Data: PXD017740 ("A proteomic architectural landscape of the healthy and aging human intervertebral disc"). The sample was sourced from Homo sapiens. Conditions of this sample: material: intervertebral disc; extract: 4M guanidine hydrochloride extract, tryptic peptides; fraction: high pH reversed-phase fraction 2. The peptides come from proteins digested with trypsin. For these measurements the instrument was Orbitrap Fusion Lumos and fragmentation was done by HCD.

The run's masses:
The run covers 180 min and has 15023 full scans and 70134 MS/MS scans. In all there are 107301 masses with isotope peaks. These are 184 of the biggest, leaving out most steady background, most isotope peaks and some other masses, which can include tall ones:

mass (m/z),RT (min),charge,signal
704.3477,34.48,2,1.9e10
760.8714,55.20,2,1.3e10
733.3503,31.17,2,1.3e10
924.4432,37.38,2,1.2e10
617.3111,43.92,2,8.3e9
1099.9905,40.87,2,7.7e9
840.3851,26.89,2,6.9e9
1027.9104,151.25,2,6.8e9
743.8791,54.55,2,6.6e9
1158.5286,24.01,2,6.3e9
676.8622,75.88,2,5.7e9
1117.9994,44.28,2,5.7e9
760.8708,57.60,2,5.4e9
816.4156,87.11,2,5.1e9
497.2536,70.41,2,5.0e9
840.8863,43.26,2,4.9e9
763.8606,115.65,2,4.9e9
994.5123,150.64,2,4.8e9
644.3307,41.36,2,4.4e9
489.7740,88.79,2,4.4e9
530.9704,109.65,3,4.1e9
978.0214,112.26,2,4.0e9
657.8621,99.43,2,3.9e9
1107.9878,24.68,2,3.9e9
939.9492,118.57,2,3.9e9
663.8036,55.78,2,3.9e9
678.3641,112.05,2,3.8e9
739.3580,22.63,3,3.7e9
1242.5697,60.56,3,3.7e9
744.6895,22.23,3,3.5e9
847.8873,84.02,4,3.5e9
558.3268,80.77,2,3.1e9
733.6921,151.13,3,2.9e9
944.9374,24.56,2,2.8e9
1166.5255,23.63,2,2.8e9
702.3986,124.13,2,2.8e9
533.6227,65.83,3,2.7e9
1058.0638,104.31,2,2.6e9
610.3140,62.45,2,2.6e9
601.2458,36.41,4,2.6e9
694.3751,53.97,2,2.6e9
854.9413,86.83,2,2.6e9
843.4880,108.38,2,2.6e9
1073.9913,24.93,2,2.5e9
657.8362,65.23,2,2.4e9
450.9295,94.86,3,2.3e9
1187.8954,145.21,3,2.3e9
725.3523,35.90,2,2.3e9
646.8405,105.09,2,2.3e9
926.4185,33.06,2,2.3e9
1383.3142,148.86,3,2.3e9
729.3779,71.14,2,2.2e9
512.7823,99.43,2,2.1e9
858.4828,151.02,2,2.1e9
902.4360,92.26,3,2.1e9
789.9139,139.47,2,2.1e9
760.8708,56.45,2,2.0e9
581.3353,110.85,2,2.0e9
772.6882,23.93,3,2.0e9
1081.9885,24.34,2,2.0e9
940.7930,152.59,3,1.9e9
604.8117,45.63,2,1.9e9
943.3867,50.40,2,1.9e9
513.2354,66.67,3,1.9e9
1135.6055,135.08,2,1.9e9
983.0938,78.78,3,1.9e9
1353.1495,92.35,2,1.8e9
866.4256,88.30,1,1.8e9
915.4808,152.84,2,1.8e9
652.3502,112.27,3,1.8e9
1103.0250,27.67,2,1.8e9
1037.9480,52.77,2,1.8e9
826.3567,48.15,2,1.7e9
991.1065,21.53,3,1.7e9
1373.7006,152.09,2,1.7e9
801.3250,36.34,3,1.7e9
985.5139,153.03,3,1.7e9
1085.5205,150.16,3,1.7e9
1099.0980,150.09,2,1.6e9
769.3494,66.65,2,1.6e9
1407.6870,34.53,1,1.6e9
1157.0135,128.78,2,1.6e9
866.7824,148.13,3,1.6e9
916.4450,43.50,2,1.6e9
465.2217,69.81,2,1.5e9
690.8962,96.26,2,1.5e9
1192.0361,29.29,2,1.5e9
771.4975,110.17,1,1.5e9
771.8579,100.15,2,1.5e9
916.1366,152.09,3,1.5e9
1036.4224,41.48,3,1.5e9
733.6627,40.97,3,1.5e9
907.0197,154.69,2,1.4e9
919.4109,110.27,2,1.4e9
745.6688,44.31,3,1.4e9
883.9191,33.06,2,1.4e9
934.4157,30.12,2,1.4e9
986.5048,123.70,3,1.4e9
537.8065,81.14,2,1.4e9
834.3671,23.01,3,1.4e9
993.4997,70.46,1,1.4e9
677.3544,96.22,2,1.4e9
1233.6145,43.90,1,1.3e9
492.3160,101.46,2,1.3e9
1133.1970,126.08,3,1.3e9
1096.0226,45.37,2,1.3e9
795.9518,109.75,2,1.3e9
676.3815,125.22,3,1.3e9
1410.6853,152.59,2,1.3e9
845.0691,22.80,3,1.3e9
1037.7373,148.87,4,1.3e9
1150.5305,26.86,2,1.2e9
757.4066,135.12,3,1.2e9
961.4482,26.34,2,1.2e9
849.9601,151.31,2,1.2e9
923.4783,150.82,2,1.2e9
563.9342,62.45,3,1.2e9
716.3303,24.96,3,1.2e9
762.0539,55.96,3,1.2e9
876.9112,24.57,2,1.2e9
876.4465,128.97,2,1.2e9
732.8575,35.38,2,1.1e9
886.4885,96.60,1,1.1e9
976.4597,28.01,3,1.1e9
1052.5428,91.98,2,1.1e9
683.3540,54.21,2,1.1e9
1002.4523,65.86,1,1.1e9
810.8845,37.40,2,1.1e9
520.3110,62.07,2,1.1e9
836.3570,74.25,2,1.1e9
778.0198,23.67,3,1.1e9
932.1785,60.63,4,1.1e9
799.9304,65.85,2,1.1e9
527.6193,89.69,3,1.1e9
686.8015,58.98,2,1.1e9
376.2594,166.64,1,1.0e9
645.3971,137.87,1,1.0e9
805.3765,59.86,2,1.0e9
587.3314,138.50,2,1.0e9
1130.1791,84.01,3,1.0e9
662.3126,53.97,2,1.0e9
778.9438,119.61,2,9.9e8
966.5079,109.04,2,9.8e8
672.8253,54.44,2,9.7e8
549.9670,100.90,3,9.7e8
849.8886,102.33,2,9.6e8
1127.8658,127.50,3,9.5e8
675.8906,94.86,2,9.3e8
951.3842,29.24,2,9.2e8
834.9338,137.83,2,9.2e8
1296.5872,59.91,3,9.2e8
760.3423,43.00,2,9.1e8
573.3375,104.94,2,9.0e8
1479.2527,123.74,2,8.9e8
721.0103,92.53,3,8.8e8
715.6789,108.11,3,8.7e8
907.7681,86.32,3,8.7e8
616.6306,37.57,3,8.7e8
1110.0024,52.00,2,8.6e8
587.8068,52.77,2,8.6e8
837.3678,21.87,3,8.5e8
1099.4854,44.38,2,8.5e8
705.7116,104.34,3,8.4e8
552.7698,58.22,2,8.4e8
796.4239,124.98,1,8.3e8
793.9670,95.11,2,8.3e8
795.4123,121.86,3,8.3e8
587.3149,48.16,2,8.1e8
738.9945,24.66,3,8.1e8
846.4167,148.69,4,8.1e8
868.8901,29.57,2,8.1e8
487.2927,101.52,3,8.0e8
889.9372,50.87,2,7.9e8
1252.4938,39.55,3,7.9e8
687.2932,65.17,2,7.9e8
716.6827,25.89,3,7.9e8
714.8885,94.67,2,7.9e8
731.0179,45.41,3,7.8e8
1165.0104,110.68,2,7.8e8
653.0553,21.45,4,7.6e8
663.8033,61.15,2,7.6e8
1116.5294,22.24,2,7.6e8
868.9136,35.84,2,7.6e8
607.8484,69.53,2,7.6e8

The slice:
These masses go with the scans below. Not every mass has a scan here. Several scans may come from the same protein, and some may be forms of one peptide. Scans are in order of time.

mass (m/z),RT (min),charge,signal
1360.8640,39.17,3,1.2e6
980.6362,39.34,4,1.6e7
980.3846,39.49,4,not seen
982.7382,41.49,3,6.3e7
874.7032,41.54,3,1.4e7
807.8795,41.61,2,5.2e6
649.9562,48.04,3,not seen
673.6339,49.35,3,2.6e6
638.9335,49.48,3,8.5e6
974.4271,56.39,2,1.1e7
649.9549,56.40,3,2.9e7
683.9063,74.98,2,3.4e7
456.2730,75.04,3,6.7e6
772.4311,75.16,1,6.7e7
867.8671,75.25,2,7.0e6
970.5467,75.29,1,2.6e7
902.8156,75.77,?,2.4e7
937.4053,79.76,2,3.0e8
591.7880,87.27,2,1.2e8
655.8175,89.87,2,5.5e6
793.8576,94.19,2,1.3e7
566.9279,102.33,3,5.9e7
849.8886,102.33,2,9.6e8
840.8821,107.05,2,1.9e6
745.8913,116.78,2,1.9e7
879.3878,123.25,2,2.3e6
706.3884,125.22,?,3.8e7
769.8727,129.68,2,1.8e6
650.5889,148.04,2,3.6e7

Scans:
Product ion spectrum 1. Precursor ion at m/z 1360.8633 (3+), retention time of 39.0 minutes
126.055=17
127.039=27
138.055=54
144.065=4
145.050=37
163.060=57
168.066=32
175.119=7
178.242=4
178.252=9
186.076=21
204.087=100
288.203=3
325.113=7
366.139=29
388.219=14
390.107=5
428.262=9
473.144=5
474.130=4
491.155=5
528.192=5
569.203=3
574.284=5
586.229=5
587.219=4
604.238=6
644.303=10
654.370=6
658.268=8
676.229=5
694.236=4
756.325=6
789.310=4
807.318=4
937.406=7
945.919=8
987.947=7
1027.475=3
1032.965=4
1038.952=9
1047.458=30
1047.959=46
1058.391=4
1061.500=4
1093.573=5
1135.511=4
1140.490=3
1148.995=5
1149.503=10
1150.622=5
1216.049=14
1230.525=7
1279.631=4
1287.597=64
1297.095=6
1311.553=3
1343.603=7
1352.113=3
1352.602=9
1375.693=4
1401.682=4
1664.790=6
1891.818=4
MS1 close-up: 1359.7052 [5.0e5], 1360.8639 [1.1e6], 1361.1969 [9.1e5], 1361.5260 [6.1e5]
Putative peptide: C[+57.0215]N[+2188.7398]DTIPEDYETHQLR picked at isotope +1 [0.90]
Source protein: Cartilage oligomeric matrix protein (COMP, P49747)
Annotated peaks:
138.055: oxonium HexNAc fragment
144.065: oxonium HexNAc fragment
168.066: oxonium HexNAc-2H2O
175.119: y1
186.076: oxonium HexNAc-H2O
204.087: oxonium HexNAc
288.203: y2
366.139: oxonium HexHexNAc
390.107: b3
473.144: b4-H2O
474.130: b4-NH3
491.155: b4
528.192: oxonium Hex2HexNAc
586.229: b5-H2O
587.219: b5-NH3
604.238: b5
644.303: y10++
654.370: y5
945.919: Y0++
1047.458: Y1++
1047.959: Y1++ isotope
1061.500: y8
1148.995: Y2++
1149.503: Y2++ isotope
1287.597: y10

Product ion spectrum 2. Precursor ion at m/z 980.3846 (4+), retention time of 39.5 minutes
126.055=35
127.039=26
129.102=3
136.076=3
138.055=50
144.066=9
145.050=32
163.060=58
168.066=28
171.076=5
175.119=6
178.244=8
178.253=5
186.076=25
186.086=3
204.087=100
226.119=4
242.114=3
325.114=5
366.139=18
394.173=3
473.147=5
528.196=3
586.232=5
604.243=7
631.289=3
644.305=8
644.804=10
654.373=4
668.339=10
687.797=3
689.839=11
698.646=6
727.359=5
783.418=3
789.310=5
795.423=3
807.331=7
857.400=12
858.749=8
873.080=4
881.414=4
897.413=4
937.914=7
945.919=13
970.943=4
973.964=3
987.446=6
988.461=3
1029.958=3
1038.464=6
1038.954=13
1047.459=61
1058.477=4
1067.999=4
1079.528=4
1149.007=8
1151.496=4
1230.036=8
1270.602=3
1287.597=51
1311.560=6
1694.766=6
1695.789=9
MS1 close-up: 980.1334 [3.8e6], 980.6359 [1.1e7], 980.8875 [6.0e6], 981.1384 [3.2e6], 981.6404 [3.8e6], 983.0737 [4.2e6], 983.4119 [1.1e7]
Putative peptide: C[+57.0215]N[+2026.6870]DTIPEDYETHQLR picked at isotope +1 [0.90]
Source protein: Cartilage oligomeric matrix protein (COMP, P49747)
Annotated peaks:
136.076: Imm-Y
138.055: oxonium HexNAc fragment
144.066: oxonium HexNAc fragment
168.066: oxonium HexNAc-2H2O
175.119: y1
186.076: oxonium HexNAc-H2O
204.087: oxonium HexNAc
366.139: oxonium HexHexNAc
473.147: b4-H2O
528.196: oxonium Hex2HexNAc
586.232: b5-H2O
604.243: b5
644.305: y10++
644.804: y10++ isotope
654.373: y5
698.646: Y1+++
783.418: y6
857.400: y14-NH3++
945.919: Y0++
1047.459: Y1++
1149.007: Y2++
1230.036: Y3++
1287.597: y10

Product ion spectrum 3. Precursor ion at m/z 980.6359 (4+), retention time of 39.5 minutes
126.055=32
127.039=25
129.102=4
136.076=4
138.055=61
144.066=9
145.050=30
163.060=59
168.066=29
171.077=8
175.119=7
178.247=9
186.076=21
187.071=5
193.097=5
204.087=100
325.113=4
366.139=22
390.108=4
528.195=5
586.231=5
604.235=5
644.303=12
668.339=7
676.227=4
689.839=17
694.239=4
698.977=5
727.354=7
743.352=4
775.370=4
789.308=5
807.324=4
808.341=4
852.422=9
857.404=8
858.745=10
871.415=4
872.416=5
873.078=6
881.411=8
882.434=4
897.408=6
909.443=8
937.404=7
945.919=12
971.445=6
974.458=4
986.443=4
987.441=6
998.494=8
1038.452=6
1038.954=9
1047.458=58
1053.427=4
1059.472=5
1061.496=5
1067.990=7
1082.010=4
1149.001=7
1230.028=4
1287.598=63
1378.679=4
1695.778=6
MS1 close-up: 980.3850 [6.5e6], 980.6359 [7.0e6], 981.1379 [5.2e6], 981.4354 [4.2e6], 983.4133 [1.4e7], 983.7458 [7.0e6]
Putative peptide: C[+57.0215]N[+2026.6870]DTIPEDYETHQLR picked at isotope +2 [0.90]
Source protein: Cartilage oligomeric matrix protein (COMP, P49747)
Annotated peaks:
136.076: Imm-Y
138.055: oxonium HexNAc fragment
144.066: oxonium HexNAc fragment
168.066: oxonium HexNAc-2H2O
175.119: y1
186.076: oxonium HexNAc-H2O
204.087: oxonium HexNAc
366.139: oxonium HexHexNAc
390.108: b3
528.195: oxonium Hex2HexNAc
586.231: b5-H2O
604.235: b5
644.303: y10++
945.919: Y0++
1047.458: Y1++
1061.496: y8
1149.001: Y2++
1230.028: Y3++
1287.598: y10

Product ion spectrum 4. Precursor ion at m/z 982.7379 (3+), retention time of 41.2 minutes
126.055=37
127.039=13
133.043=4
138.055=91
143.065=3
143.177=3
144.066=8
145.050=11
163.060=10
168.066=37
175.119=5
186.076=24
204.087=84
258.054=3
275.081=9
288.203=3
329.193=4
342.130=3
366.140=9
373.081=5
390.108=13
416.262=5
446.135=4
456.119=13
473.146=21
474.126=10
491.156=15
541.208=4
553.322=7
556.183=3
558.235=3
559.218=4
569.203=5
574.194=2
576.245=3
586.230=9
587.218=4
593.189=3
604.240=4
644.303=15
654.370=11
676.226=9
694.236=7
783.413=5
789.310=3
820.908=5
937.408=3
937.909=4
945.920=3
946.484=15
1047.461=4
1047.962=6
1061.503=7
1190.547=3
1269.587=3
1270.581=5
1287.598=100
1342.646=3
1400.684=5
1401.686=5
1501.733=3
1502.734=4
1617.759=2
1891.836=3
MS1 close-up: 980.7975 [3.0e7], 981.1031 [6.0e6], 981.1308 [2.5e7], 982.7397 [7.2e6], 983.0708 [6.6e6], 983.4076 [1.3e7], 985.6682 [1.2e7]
Putative peptide: C[+57.0215]N[+1054.3700]DTIPEDYETHQLR picked at isotope +1 [0.90]
Source protein: Cartilage oligomeric matrix protein (COMP, P49747)
Annotated peaks:
133.043: a1
138.055: oxonium HexNAc fragment
144.066: oxonium HexNAc fragment
168.066: oxonium HexNAc-2H2O
175.119: y1
186.076: oxonium HexNAc-H2O
204.087: oxonium HexNAc
258.054: b2-NH3
275.081: b2
288.203: y2
342.130: internal-PED
366.140: oxonium HexHexNAc
373.081: b3-NH3
390.108: b3
416.262: y3
473.146: b4-H2O
474.126: b4-NH3
491.156: b4
553.322: y4
576.245: a5
586.230: b5-H2O
587.218: b5-NH3
604.240: b5
644.303: y10++
654.370: y5
783.413: y6
945.920: Y0++
946.484: y7
1047.461: Y1++
1047.962: Y1++ isotope
1061.503: y8
1190.547: y9
1269.587: y10-H2O
1270.581: y10-NH3
1287.598: y10
1400.684: y11
1401.686: y11 isotope
1501.733: y12
1502.734: y12 isotope

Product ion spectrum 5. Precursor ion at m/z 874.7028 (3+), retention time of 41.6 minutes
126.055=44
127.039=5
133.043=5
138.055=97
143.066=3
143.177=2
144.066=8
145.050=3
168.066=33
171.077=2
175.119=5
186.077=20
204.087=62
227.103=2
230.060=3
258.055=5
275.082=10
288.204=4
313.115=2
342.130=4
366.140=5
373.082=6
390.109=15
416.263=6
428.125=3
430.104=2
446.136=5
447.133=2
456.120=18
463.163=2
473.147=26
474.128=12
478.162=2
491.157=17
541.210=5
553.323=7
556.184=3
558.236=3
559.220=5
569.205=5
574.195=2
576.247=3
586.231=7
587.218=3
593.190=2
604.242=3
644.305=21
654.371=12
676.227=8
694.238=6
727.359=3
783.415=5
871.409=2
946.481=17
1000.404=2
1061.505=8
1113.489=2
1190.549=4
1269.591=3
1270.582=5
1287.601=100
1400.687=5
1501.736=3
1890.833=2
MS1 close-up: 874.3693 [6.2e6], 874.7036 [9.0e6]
Putative peptide: no peptide assigned

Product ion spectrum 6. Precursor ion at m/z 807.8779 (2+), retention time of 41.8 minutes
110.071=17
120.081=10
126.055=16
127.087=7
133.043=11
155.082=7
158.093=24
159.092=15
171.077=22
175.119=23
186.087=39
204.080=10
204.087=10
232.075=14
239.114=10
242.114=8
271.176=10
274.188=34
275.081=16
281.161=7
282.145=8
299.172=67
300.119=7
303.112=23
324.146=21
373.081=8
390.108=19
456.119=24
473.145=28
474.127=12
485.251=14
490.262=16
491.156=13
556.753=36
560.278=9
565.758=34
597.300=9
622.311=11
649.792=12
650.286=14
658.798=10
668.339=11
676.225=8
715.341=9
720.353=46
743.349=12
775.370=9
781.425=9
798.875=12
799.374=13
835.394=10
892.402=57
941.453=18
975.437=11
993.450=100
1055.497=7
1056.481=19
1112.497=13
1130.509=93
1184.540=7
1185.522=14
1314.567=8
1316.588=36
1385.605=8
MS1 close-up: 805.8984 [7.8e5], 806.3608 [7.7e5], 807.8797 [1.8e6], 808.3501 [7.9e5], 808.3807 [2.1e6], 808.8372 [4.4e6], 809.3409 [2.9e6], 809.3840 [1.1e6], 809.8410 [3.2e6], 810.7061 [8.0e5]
Putative peptide: NALWHTGDTESQ[+0.9840]VR [0.98]
Source protein: Cartilage oligomeric matrix protein (COMP, P49747)
Annotated peaks:
110.071: Imm-H
158.093: a2
159.092: Imm-W
175.119: y1
186.087: b2
239.114: internal-HT
271.176: a3
274.188: y2
281.161: b3-H2O
282.145: b3-NH3
299.172: b3
324.146: internal-WH
485.251: b4
490.262: y4
556.753: y10-H2O++
565.758: y10++
622.311: b5
649.792: y11-H2O++
650.286: y11-NH3++
658.798: y11++
715.341: y12++
720.353: y6
798.875: p-H2O++
799.374: p-NH3++
892.402: y8
975.437: y9-H2O
993.450: y9
1112.497: y10-H2O
1130.509: y10
1316.588: y11

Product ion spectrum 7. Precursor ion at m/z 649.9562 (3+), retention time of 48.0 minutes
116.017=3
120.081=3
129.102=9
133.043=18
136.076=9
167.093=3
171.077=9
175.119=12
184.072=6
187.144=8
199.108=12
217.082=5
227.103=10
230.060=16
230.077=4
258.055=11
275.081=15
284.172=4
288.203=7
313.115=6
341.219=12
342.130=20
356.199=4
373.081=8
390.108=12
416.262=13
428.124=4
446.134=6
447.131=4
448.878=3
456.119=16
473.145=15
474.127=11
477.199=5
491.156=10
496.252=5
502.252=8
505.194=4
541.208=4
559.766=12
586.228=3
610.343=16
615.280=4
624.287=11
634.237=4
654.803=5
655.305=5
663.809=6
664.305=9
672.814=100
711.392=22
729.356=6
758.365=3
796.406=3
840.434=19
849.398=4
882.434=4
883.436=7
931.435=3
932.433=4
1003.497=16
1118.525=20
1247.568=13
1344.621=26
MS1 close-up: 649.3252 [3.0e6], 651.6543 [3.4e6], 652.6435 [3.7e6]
Putative peptide: C[+57.0215]NDTIPEDYETH[+57.0215]QLR [0.90]
Source protein: Cartilage oligomeric matrix protein (COMP, P49747)
Annotated peaks:
133.043: a1
136.076: Imm-Y
175.119: y1
199.108: internal-PE-CO
217.082: internal-DT
227.103: internal-PE
230.077: internal-ND
258.055: b2-NH3
275.081: b2
288.203: y2
342.130: internal-PED
356.199: y5++
373.081: b3-NH3
390.108: b3
416.262: y3
473.145: b4-H2O
474.127: b4-NH3
491.156: b4
502.252: y7++
505.194: internal-PEDY
559.766: y8++
586.228: b5-H2O
610.343: y4
615.280: y9-H2O++
624.287: y9++
634.237: internal-PEDYE
663.809: y10-H2O++
664.305: y10-NH3++
672.814: y10++
711.392: y5
729.356: y11++
840.434: y6
1003.497: y7
1118.525: y8
1247.568: y9
1344.621: y10

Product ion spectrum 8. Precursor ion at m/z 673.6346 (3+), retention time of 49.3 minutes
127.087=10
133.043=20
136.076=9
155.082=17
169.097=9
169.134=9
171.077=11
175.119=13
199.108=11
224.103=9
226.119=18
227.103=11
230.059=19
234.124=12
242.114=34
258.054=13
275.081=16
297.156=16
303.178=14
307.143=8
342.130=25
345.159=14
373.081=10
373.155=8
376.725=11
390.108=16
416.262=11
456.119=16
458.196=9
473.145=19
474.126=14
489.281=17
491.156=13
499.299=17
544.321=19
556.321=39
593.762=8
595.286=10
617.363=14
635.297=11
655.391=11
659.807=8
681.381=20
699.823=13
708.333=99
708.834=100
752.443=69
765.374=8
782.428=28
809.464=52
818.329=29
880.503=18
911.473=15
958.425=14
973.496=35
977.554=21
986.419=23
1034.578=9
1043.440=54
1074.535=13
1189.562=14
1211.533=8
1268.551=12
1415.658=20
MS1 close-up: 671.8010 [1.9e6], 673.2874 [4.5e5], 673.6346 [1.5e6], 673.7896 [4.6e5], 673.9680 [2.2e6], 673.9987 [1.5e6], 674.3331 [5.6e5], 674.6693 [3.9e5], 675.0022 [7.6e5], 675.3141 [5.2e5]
Against scan 7, this peptide measures about 71.04 Da heavier. Shared peaks include scan 7's b2, b3 and b4. Shifted by that mass: scan 7's y4 to 681.381 (y5 here), y5 to 782.428 (y6 here), y6 to 911.473 (y7 here), y7 to 1074.535 (y8 here), y8 to 1189.562 (y9 here).
Putative peptide: C[+57.0215]NDTIPEDYETHQLRQ [0.99]
Source protein: Cartilage oligomeric matrix protein (COMP, P49747)
Annotated peaks:
133.043: a1
136.076: Imm-Y
258.054: b2-NH3
275.081: b2
303.178: y2
342.130: internal-PED
373.081: b3-NH3
390.108: b3
416.262: y3
473.145: b4-H2O
474.126: b4-NH3
491.156: b4
544.321: y4
595.286: y9++
659.807: y10++
681.381: y5
699.823: y11-NH3++
708.333: y11++
708.834: y11++ isotope
782.428: y6
911.473: y7
1074.535: y8
1189.562: y9
1415.658: y11

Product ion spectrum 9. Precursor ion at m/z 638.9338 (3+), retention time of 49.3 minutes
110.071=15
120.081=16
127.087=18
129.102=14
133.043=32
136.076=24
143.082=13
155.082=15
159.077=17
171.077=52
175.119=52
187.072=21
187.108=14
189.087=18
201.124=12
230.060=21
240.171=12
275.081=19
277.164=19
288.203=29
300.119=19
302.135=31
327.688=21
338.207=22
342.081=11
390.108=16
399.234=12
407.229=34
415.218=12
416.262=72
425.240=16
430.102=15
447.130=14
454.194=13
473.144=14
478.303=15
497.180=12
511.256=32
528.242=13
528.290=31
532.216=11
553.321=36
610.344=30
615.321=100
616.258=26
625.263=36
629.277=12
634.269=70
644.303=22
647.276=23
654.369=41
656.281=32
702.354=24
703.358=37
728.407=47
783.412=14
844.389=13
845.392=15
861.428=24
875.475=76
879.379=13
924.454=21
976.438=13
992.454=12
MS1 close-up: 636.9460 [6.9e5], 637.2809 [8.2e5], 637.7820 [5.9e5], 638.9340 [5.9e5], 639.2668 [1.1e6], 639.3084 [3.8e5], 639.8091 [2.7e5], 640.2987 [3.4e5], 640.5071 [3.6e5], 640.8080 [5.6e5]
Against scan 7, the neutral mass is about 33.07 Da lighter. Recurring here: scan 7's b2, b3, y1, y2 and y3. Moved by the same mass, divided by the ion's charge: scan 7's y10++ to 656.281.
Putative peptide: C[+57.0215]NDTIPEDYETHQLR plus an aluminium ion in place of three protons (+23.958 Da), site not determined [0.90]
Source protein: Cartilage oligomeric matrix protein (COMP, P49747)
Annotated peaks:
110.071: Imm-H
133.043: a1
136.076: Imm-Y
175.119: y1
275.081: b2
277.164: y4++
288.203: y2
327.688: y5++
390.108: b3
399.234: y3-NH3
416.262: y3
473.144: b4-H2O
553.321: y4
647.276: y10-H2O++
654.369: y5
656.281: y10++
783.412: y6

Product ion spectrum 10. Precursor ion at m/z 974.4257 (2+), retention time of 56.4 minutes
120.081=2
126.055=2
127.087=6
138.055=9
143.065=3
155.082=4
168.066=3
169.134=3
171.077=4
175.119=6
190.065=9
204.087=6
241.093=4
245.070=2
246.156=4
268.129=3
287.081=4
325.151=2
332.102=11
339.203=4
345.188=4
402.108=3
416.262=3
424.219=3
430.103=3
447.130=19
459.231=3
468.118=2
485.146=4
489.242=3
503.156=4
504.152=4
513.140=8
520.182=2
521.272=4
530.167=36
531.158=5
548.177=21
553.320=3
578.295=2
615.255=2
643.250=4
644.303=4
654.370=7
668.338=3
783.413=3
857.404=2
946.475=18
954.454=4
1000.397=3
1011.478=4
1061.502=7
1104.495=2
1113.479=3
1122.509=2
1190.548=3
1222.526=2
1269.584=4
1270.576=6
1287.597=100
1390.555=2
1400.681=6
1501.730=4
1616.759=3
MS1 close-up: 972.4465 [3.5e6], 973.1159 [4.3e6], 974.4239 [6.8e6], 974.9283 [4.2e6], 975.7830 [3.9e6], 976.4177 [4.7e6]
Compared with scan 9, the neutral mass is about 33.06 Da heavier. The peaks in common include scan 9's y1, y3, y4, y5 and y6.
Putative peptide: [+57.0215]-C[+57.0215]NDTIPEDYETHQLR [0.75]
Source protein: Cartilage oligomeric matrix protein (COMP, P49747), if the peptide is right
Annotated peaks:
175.119: y1
190.065: a1
332.102: b2
416.262: y3
430.103: b3-NH3
447.130: b3
520.182: a4
530.167: b4-H2O
548.177: b4
553.320: y4
643.250: b5-H2O
644.303: y10++
654.370: y5
783.413: y6
946.475: y7
1061.502: y8
1190.548: y9
1269.584: y10-H2O
1270.576: y10-NH3
1287.597: y10
1400.681: y11
1501.730: y12
1616.759: y13

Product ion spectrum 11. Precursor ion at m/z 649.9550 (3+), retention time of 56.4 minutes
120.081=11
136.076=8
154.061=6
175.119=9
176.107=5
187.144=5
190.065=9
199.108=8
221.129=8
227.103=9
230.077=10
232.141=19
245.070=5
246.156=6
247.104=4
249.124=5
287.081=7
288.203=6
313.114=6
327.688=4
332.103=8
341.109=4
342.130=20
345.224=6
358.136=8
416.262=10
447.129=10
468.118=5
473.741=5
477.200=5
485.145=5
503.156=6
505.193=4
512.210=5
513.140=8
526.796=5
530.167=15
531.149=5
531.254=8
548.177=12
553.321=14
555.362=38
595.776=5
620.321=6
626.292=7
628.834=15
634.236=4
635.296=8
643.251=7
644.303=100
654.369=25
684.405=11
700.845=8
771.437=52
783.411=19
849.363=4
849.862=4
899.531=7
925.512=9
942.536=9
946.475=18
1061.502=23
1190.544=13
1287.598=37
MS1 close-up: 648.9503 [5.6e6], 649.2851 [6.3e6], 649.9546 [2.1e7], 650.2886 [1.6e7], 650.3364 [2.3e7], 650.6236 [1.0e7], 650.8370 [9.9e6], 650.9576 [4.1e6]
Same precursor as scan 7, but 8 min later. A modification may sit on another residue here, which would move the fragments between the two sites. The peaks in common include scan 7's y1, y2 and y3.
Putative peptide: [+57.0215]-C[+57.0215]NDTIPEDYETHQLR [0.75]
Source protein: Cartilage oligomeric matrix protein (COMP, P49747), if the peptide is right
Annotated peaks:
136.076: Imm-Y
175.119: y1
190.065: a1
199.108: internal-PE-CO
227.103: internal-PE
230.077: internal-ND
288.203: y2
327.688: y5++
332.103: b2
342.130: internal-PED
416.262: y3
447.129: b3
473.741: y7++
505.193: internal-PEDY
530.167: b4-H2O
531.149: b4-NH3
531.254: y8++
548.177: b4
553.321: y4
595.776: y9++
634.236: internal-PEDYE
635.296: y10-H2O++
643.251: b5-H2O
644.303: y10++
654.369: y5
700.845: y11++
783.411: y6
946.475: y7
1061.502: y8
1190.544: y9
1287.598: y10

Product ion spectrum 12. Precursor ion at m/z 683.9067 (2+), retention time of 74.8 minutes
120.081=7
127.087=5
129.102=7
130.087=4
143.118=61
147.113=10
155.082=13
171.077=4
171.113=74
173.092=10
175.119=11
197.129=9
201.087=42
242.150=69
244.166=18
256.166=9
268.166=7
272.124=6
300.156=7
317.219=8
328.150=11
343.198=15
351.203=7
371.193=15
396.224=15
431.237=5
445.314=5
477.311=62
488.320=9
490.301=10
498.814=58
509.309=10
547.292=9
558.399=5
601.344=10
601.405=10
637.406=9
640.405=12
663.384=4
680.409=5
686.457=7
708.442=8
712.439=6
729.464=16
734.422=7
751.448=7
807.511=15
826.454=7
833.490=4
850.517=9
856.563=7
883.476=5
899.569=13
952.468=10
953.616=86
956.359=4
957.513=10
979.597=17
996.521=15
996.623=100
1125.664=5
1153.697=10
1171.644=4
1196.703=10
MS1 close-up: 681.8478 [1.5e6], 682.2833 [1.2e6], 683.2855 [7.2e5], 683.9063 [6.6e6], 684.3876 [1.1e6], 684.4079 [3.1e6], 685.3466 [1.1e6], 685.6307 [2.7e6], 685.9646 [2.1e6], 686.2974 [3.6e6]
Putative peptide: AVAEPGIQLK[+43.0058]AVK [0.90]
Source protein: Cartilage oligomeric matrix protein (COMP, P49747) (or a close relative)
Annotated peaks:
127.087: internal-PG-CO
129.102: y1-H2O
130.087: y1-NH3
143.118: a2
147.113: y1
155.082: internal-PG
171.113: b2
173.092: internal-AE-CO
201.087: internal-AE
242.150: b3
268.166: internal-PGI
300.156: internal-VAE
317.219: y3
343.198: a4
371.193: b4
396.224: internal-PGIQ
488.320: y4
490.301: y9-NH3++
498.814: y9++
509.309: internal-PGIQL
601.405: y5
680.409: internal-PGIQLK[+43.0058]
712.439: y6-NH3
729.464: y6
899.569: y8
979.597: y9-NH3
996.623: y9
1125.664: y10
1196.703: y11

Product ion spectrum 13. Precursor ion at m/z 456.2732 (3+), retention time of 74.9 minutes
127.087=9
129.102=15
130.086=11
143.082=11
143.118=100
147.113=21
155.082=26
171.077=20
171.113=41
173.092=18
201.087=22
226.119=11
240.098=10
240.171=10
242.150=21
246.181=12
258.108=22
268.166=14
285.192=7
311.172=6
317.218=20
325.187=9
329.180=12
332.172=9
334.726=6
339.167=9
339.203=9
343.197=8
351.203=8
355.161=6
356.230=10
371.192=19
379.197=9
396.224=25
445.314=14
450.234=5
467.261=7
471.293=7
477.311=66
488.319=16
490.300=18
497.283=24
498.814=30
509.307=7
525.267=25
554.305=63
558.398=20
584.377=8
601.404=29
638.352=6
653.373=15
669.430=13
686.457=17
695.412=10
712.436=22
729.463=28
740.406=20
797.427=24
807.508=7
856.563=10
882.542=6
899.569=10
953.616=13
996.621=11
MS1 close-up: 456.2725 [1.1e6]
The same neutral mass as scan 12, at another charge and at about the same time. The peaks in common include that scan's y1, y3, y4, y5, y6, y8, y9 and y9++.
Putative peptide: AVAEPGIQLK[+43.0058]AVK [0.90]
Source protein: Cartilage oligomeric matrix protein (COMP, P49747) (or a close relative)
Annotated peaks:
127.087: internal-PG-CO
129.102: y1-H2O
130.086: y1-NH3
143.118: a2
147.113: y1
155.082: internal-PG
171.113: b2
173.092: internal-AE-CO
201.087: internal-AE
242.150: b3
246.181: y2
268.166: internal-PGI
285.192: internal-LK[+43.0058]
317.218: y3
343.197: a4
355.161: internal-AEPG
356.230: internal-LK[+43.0058]A
371.192: b4
396.224: internal-PGIQ
450.234: b5-H2O
471.293: y4-NH3
488.319: y4
490.300: y9-NH3++
498.814: y9++
509.307: internal-PGIQL
525.267: b6
584.377: y5-NH3
601.404: y5
638.352: b7
712.436: y6-NH3
729.463: y6
882.542: y8-NH3
899.569: y8
996.621: y9

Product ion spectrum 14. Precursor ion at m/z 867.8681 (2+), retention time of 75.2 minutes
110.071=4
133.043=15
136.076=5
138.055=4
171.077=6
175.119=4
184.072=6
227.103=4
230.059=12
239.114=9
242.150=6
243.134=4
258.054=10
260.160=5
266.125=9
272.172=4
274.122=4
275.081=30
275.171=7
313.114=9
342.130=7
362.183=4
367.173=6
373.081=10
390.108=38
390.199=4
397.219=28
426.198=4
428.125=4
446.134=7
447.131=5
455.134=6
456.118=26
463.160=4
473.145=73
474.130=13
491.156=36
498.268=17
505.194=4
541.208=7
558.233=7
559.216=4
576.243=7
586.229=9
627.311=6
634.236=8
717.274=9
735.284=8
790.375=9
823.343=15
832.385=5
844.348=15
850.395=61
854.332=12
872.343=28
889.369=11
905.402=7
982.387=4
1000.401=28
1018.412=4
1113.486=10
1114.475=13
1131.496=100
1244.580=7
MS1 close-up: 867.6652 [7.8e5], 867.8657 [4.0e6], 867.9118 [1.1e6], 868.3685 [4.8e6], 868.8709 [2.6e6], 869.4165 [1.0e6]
Compared with scan 7, this peptide measures about 213.13 Da lighter. Shared peaks include scan 7's b2, b3 and b4. Shifted by that mass: that scan's y4 to 397.219 (y3 here), y5 to 498.268 (y4 here), y6 to 627.311 (y5 here), y7 to 790.375 (y6 here), y8 to 905.402 (y7 here).
Putative peptide: C[+57.0215]NDTIPEDYETHQL [0.99]
Source protein: Cartilage oligomeric matrix protein (COMP, P49747)
Annotated peaks:
110.071: Imm-H
133.043: a1
136.076: Imm-Y
227.103: internal-PE
239.114: internal-TH
242.150: y2-H2O
243.134: y2-NH3
258.054: b2-NH3
260.160: y2
266.125: internal-HQ
275.081: b2
342.130: internal-PED
367.173: internal-THQ
373.081: b3-NH3
390.108: b3
397.219: y3
463.160: a4
473.145: b4-H2O
474.130: b4-NH3
491.156: b4
498.268: y4
505.194: internal-PEDY
586.229: b5-H2O
627.311: y5
634.236: internal-PEDYE
735.284: internal-PEDYET
790.375: y6
905.402: y7
1113.486: y9-H2O
1114.475: y9-NH3
1131.496: y9
1244.580: y10

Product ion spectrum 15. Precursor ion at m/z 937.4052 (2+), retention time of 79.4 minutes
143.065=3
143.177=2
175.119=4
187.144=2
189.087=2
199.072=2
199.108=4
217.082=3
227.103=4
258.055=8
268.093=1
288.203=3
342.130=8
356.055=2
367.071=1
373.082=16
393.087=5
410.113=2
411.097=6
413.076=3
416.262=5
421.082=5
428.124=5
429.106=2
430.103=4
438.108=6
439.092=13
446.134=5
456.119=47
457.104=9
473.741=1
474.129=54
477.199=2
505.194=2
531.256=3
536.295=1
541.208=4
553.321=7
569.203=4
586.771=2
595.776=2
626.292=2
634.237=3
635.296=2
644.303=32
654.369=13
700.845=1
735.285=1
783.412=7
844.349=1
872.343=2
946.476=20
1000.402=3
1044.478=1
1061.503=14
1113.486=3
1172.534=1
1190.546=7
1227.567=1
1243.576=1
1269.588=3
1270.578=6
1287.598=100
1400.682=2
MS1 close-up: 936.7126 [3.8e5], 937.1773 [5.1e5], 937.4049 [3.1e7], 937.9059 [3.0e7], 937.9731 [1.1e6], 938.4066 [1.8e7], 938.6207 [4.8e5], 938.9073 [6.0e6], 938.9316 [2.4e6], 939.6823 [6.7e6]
Relative to scan 7, the neutral mass is about 74.05 Da lighter. Recurring here: scan 7's y1, y2 and y3.
Putative peptide: C[+57.0215]N[-17.0265]DTIPEDYETHQLR [0.75]
Source protein: Cartilage oligomeric matrix protein (COMP, P49747), if the peptide is right
Annotated peaks:
175.119: y1
189.087: internal-DT-CO
199.072: internal-DT-H2O
199.108: internal-PE-CO
217.082: internal-DT
227.103: internal-PE
258.055: b2
288.203: y2
342.130: internal-PED
356.055: b3-NH3
373.082: b3
416.262: y3
446.134: a4
456.119: b4-H2O
457.104: b4-NH3
473.741: y7++
474.129: b4
505.194: internal-PEDY
531.256: y8++
536.295: y4-NH3
553.321: y4
569.203: b5-H2O
586.771: y9-H2O++
595.776: y9++
634.237: internal-PEDYE
635.296: y10-H2O++
644.303: y10++
654.369: y5
700.845: y11++
735.285: internal-PEDYET
783.412: y6
946.476: y7
1044.478: y8-NH3
1061.503: y8
1172.534: y9-H2O
1190.546: y9
1269.588: y10-H2O
1270.578: y10-NH3
1287.598: y10
1400.682: y11

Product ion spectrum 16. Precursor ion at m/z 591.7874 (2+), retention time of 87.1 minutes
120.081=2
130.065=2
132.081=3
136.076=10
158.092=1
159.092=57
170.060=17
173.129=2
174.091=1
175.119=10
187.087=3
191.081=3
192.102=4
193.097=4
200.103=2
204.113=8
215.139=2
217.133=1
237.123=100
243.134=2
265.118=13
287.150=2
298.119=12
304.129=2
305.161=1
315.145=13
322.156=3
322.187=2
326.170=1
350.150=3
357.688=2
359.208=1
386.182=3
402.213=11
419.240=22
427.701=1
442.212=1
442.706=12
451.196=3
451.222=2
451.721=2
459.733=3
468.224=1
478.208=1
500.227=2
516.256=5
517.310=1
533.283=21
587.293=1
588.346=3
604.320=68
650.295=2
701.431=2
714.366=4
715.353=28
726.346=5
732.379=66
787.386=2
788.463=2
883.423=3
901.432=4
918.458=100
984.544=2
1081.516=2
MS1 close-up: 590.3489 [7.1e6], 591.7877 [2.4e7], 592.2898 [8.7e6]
Putative peptide: TYWQANPFR [0.99]
Source protein: Cartilage oligomeric matrix protein (COMP, P49747)
Annotated peaks:
120.081: Imm-F
136.076: Imm-Y
158.092: y1-NH3
159.092: Imm-W
175.119: y1
200.103: internal-QA
237.123: a2
265.118: b2
287.150: internal-WQ-CO
305.161: y2-NH3
315.145: internal-WQ
322.156: internal-YW-CO
322.187: y2
350.150: internal-YW
386.182: internal-WQA
402.213: y3-NH3
419.240: y3
451.196: b3
451.222: y7-NH3++
451.721: y7-NH3++ isotope
459.733: y7++
478.208: internal-YWQ
500.227: internal-WQAN
516.256: y4-NH3
533.283: y4
587.293: y5-NH3
604.320: y5
650.295: b5
715.353: y6-NH3
732.379: y6
901.432: y7-NH3
918.458: y7
1081.516: y8

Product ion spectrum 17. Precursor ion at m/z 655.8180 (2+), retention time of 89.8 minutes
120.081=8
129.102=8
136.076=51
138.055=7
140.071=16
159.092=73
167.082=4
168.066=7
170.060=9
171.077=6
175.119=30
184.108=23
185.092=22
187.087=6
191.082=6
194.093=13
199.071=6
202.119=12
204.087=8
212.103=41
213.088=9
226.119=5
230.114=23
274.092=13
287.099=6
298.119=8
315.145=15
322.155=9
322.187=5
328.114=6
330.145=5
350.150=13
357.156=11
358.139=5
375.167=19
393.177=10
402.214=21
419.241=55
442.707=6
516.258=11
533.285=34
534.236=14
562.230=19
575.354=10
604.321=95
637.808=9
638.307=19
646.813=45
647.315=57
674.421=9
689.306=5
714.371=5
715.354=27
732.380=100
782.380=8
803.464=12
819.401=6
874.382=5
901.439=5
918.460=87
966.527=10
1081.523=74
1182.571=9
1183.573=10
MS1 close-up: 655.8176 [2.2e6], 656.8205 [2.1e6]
Relative to scan 16, this peptide measures about 128.06 Da heavier. The peaks in common include that scan's y1, y2, y3, y4, y5, y6, y7 and y8. Moved by the same mass: scan 16's b2 to 393.177 (b3 here).
Putative peptide: QTYWQANPFR [0.99]
Source protein: Cartilage oligomeric matrix protein (COMP, P49747)
Annotated peaks:
120.081: Imm-F
136.076: Imm-Y
159.092: Imm-W
175.119: y1
202.119: a2
212.103: b2-H2O
213.088: b2-NH3
230.114: b2
315.145: internal-WQ
322.155: internal-YW-CO
322.187: y2
350.150: internal-YW
375.167: b3-H2O
393.177: b3
402.214: y3-NH3
419.241: y3
516.258: y4-NH3
533.285: y4
562.230: b4-NH3
604.321: y5
646.813: p-H2O++
647.315: p-H2O++ isotope
689.306: b5-H2O
715.354: y6-NH3
732.380: y6
874.382: b7-H2O
901.439: y7-NH3
918.460: y7
1081.523: y8
1182.571: y9
1183.573: y9 isotope

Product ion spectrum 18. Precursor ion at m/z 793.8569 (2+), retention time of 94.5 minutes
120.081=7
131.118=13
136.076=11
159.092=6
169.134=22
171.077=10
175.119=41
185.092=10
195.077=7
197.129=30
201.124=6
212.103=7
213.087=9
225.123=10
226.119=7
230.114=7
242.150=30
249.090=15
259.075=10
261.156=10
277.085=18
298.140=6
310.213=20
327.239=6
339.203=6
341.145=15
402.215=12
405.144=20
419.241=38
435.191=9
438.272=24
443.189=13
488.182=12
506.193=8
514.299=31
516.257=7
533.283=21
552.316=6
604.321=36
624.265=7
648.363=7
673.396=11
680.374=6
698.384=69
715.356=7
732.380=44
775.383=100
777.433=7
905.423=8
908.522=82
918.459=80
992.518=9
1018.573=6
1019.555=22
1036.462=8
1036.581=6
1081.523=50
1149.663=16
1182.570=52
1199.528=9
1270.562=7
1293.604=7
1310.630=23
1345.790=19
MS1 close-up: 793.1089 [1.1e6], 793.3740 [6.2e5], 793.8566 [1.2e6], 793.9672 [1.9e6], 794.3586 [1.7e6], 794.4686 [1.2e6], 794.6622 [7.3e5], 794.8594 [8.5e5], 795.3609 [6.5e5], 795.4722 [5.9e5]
Relative to scan 17, the neutral mass is about 276.08 Da heavier. Shared peaks include that scan's y1, y3, y4, y5, y6, y7, y8 and y9. Shifted by that mass: that scan's b2 to 506.193 (b4 here).
Putative peptide: M[+15.9949]EQTYWQANPFR [0.99]
Source protein: Cartilage oligomeric matrix protein (COMP, P49747)
Annotated peaks:
120.081: Imm-F
136.076: Imm-Y
159.092: Imm-W
175.119: y1
212.103: internal-NP
213.087: b2-CH4SO
230.114: internal-QT
249.090: a2
259.075: b2-H2O
277.085: b2
341.145: b3-CH4SO
402.215: y3-NH3
405.144: b3
419.241: y3
488.182: b4-H2O
506.193: b4
516.257: y4-NH3
533.283: y4
604.321: y5
715.356: y6-NH3
732.380: y6
918.459: y7
1081.523: y8
1182.570: y9
1293.604: y10-NH3
1310.630: y10

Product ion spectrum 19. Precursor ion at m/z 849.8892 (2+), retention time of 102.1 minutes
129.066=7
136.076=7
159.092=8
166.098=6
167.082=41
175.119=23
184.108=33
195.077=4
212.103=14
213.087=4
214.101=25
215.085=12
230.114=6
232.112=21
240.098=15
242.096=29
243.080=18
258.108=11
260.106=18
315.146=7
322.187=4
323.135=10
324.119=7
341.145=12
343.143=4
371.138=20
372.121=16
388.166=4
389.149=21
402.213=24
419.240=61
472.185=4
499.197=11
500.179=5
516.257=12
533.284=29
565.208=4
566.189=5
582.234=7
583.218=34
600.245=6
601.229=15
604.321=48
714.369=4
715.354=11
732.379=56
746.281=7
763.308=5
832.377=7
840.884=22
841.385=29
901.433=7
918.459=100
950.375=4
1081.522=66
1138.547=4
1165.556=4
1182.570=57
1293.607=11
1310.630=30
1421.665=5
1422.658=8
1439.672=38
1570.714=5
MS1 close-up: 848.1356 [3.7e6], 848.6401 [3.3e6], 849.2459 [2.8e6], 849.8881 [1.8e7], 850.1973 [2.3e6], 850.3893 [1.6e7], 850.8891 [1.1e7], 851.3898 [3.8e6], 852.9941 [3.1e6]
Compared with scan 17, this peptide measures about 388.14 Da heavier. Shared peaks include that scan's y2, y3, y4, y5, y6, y7, y8 and y9.
Putative peptide: QMEQTYWQANPFR [0.99]
Source protein: Cartilage oligomeric matrix protein (COMP, P49747)
Annotated peaks:
136.076: Imm-Y
159.092: Imm-W
175.119: y1
184.108: internal-NP-CO
212.103: internal-NP
230.114: internal-QT
232.112: a2
240.098: internal-EQ-H2O
242.096: b2-H2O
243.080: b2-NH3
258.108: internal-EQ
260.106: b2
315.146: internal-WQ
322.187: y2
371.138: b3-H2O
372.121: b3-NH3
389.149: b3
402.213: y3-NH3
419.240: y3
499.197: b4-H2O
500.179: b4-NH3
516.257: y4-NH3
533.284: y4
600.245: b5-H2O
601.229: b5-NH3
604.321: y5
715.354: y6-NH3
732.379: y6
763.308: b6-H2O
840.884: p-H2O++
841.385: p-H2O++ isotope
901.433: y7-NH3
918.459: y7
950.375: b7-NH3
1081.522: y8
1182.570: y9
1293.607: y10-NH3
1310.630: y10
1421.665: y11-H2O
1422.658: y11-H2O isotope
1439.672: y11
1570.714: y12

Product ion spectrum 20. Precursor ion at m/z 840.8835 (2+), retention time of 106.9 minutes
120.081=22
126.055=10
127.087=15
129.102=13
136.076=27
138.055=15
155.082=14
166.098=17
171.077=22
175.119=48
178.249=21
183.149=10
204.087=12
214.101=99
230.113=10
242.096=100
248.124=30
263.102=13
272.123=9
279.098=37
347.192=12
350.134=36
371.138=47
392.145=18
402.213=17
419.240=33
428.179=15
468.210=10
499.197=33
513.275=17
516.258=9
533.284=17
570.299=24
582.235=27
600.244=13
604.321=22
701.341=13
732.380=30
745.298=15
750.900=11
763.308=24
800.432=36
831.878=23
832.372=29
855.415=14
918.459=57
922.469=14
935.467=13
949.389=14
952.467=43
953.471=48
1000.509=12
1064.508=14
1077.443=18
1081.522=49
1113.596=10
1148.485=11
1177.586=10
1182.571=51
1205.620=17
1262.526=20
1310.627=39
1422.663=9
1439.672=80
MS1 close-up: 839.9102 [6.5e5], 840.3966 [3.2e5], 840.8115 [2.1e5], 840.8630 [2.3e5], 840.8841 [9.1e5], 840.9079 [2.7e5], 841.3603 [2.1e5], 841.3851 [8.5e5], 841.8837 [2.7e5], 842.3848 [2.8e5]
Putative peptide: QME[-18.0106]QTYWQANPFR [0.40]
Source protein: Cartilage oligomeric matrix protein (COMP, P49747), if the peptide is right
Annotated peaks:
120.081: Imm-F
136.076: Imm-Y
175.119: y1
230.113: internal-QT
242.096: b2-H2O
371.138: b3
402.213: y3-NH3
419.240: y3
499.197: b4
516.258: y4-NH3
533.284: y4
582.235: b5-H2O
600.244: b5
604.321: y5
732.380: y6
745.298: b6-H2O
763.308: b6
831.878: p-H2O++
832.372: p-NH3++
918.459: y7
949.389: b7
1077.443: b8
1081.522: y8
1148.485: b9
1182.571: y9
1262.526: b10
1310.627: y10

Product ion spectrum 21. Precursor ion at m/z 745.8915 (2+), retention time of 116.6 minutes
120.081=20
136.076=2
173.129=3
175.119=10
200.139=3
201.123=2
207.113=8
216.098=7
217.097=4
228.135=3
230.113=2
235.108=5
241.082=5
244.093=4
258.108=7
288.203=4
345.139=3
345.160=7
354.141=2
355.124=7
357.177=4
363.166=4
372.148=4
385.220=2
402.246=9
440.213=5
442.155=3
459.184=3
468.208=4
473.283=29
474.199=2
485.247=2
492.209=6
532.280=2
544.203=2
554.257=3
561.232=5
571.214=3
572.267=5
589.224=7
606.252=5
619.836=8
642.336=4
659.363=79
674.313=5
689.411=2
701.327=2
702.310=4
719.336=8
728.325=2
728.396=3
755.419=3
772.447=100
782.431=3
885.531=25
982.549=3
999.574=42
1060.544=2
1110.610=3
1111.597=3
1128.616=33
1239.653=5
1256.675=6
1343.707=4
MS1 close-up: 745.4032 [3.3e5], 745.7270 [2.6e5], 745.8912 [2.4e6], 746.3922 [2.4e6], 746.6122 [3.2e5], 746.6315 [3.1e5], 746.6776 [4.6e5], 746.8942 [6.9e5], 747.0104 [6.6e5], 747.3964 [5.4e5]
Putative peptide: FSQENIIWANLR [0.99]
Source protein: Cartilage oligomeric matrix protein (COMP, P49747)
Annotated peaks:
120.081: Imm-F
175.119: y1
200.139: internal-NI-CO
207.113: a2
216.098: internal-SQ
217.097: b2-H2O
228.135: internal-NI
230.113: internal-QE-CO
235.108: b2
244.093: internal-EN
258.108: internal-QE
288.203: y2
345.139: internal-SQE
345.160: b3-H2O
354.141: internal-QEN-H2O
357.177: internal-ENI
363.166: b3
372.148: internal-QEN
385.220: y3-NH3
402.246: y3
459.184: internal-SQEN
473.283: y4
474.199: b4-H2O
485.247: internal-IWAN
492.209: b4
589.224: b5-NH3
606.252: b5
619.836: y10-H2O++
642.336: y5-NH3
659.363: y5
701.327: b6-H2O
702.310: b6-NH3
719.336: b6
755.419: y6-NH3
772.447: y6
885.531: y7
982.549: y8-NH3
999.574: y8
1110.610: y9-H2O
1111.597: y9-NH3
1128.616: y9
1239.653: y10-NH3
1256.675: y10
1343.707: y11

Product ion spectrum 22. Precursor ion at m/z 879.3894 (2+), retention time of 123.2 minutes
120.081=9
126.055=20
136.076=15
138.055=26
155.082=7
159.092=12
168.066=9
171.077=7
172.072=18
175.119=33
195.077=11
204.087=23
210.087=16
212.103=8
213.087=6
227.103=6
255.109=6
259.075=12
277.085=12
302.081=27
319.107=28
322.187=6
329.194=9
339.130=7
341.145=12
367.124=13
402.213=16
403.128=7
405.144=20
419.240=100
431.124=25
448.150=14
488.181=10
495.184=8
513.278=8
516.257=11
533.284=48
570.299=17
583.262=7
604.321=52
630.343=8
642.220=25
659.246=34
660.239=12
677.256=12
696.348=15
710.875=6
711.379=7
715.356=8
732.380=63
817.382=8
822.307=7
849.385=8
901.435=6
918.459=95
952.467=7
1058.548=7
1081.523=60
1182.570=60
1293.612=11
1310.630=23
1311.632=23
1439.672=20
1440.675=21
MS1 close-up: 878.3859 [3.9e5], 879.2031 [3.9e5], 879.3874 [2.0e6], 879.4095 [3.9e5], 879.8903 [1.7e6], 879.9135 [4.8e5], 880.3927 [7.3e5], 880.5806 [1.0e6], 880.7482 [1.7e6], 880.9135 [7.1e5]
Relative to scan 19, this peptide measures about 59.00 Da heavier. Recurring here: that scan's y4, y5, y6, y7, y8, y9, y10 and y11. Shifted by that mass: scan 19's b2 to 319.107, b3 to 448.150.
Putative peptide: [+43.0058]-QM[+15.9949]EQTYWQANPFR [0.90]
Source protein: Cartilage oligomeric matrix protein (COMP, P49747)
Annotated peaks:
120.081: Imm-F
136.076: Imm-Y
159.092: Imm-W
172.072: b1
175.119: y1
212.103: internal-NP
255.109: b2-CH4SO
259.075: internal-M[+15.9949]E-H2O
277.085: internal-M[+15.9949]E
302.081: b2-NH3
319.107: b2
322.187: y2
402.213: y3-NH3
405.144: internal-M[+15.9949]EQ
419.240: y3
431.124: b3-NH3
448.150: b3
516.257: y4-NH3
533.284: y4
604.321: y5
659.246: b5-H2O
677.256: b5
715.356: y6-NH3
732.380: y6
822.307: b6-H2O
901.435: y7-NH3
918.459: y7
1081.523: y8
1182.570: y9
1293.612: y10-NH3
1310.630: y10
1311.632: y10 isotope
1439.672: y11
1440.675: y11 isotope

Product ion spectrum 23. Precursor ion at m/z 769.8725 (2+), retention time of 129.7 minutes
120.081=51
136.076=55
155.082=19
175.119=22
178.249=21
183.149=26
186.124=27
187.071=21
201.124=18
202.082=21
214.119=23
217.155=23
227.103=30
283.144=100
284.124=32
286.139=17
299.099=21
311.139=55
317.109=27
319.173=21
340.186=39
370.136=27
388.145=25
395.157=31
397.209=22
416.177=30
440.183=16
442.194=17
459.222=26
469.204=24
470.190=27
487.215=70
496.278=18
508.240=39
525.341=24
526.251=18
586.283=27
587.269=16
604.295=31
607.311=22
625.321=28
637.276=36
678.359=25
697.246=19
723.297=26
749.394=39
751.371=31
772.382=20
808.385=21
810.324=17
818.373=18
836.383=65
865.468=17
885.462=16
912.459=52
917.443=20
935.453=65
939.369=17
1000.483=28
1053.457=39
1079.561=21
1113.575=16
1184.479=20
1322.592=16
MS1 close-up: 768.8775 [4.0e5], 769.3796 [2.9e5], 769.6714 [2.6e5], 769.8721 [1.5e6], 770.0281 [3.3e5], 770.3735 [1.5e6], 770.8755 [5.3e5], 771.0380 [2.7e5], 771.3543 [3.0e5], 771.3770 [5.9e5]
Putative peptide: FYEGPELVADSNVV [0.85]
Source protein: Cartilage oligomeric matrix protein (COMP, P49747)
Annotated peaks:
120.081: Imm-F
136.076: Imm-Y
217.155: y2
283.144: a2
284.124: internal-EGP
286.139: internal-VAD
299.099: internal-DSN-H2O
311.139: b2
317.109: internal-DSN
340.186: internal-PEL
388.145: internal-ADSN
397.209: internal-GPEL
416.177: internal-DSNV
440.183: b3
586.283: y6-H2O
587.269: y6-NH3
604.295: y6
625.321: internal-PELVAD
723.297: b6
808.385: a7
818.373: b7-H2O
836.383: b7
917.443: b8-H2O
935.453: b8
1322.592: b12

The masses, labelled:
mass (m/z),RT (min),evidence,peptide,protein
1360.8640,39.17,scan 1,C[+57.0215]N[+2188.7398]DTIPEDYETHQLR picked at isotope +1,COMP
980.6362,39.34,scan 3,C[+57.0215]N[+2026.6870]DTIPEDYETHQLR picked at isotope +2,COMP
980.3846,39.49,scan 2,C[+57.0215]N[+2026.6870]DTIPEDYETHQLR picked at isotope +1,COMP
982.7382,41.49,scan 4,C[+57.0215]N[+1054.3700]DTIPEDYETHQLR picked at isotope +1,COMP
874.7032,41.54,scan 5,unknown,-
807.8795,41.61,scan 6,NALWHTGDTESQ[+0.9840]VR,COMP
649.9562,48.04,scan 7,C[+57.0215]NDTIPEDYETH[+57.0215]QLR,COMP
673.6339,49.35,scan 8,C[+57.0215]NDTIPEDYETHQLRQ,COMP
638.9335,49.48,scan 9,"C[+57.0215]NDTIPEDYETHQLR, carrying an aluminium ion in place of three protons (+23.958 Da) at an undetermined site",COMP
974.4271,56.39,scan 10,[+57.0215]-C[+57.0215]NDTIPEDYETHQLR (uncertain),"COMP, if the peptide is right"
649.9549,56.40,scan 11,[+57.0215]-C[+57.0215]NDTIPEDYETHQLR (uncertain),"COMP, if the peptide is right"
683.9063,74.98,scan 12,AVAEPGIQLK[+43.0058]AVK,COMP (or a close relative)
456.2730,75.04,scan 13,AVAEPGIQLK[+43.0058]AVK,COMP (or a close relative)
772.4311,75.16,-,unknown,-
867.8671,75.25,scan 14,C[+57.0215]NDTIPEDYETHQL,COMP
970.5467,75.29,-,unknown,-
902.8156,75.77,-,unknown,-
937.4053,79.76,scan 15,C[+57.0215]N[-17.0265]DTIPEDYETHQLR (uncertain),"COMP, if the peptide is right"
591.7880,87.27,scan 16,TYWQANPFR,COMP
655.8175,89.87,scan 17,QTYWQANPFR,COMP
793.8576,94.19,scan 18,M[+15.9949]EQTYWQANPFR,COMP
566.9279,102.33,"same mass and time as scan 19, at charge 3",QMEQTYWQANPFR,COMP
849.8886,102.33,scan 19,QMEQTYWQANPFR,COMP
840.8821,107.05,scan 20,QME[-18.0106]QTYWQANPFR (only a guess),"COMP, if the peptide is right"
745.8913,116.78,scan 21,FSQENIIWANLR,COMP
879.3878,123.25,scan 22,[+43.0058]-QM[+15.9949]EQTYWQANPFR,COMP
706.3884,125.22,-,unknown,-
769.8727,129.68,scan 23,FYEGPELVADSNVV,COMP
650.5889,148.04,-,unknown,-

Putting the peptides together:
- Scans 1, 2, 3, 4, 6, 7, 8, 9, 12, 13, 14, 16, 17, 18, 19, 21, 22 and 23: 11 peptides of Cartilage oligomeric matrix protein (COMP, P49747). These scans cover residues 616-641, 652-665, 699-712, 727-738 and 741-756 of its 757 residues. 1 of the peptides could also come from a close relative. Scans 10, 11, 15 and 20 may belong here too.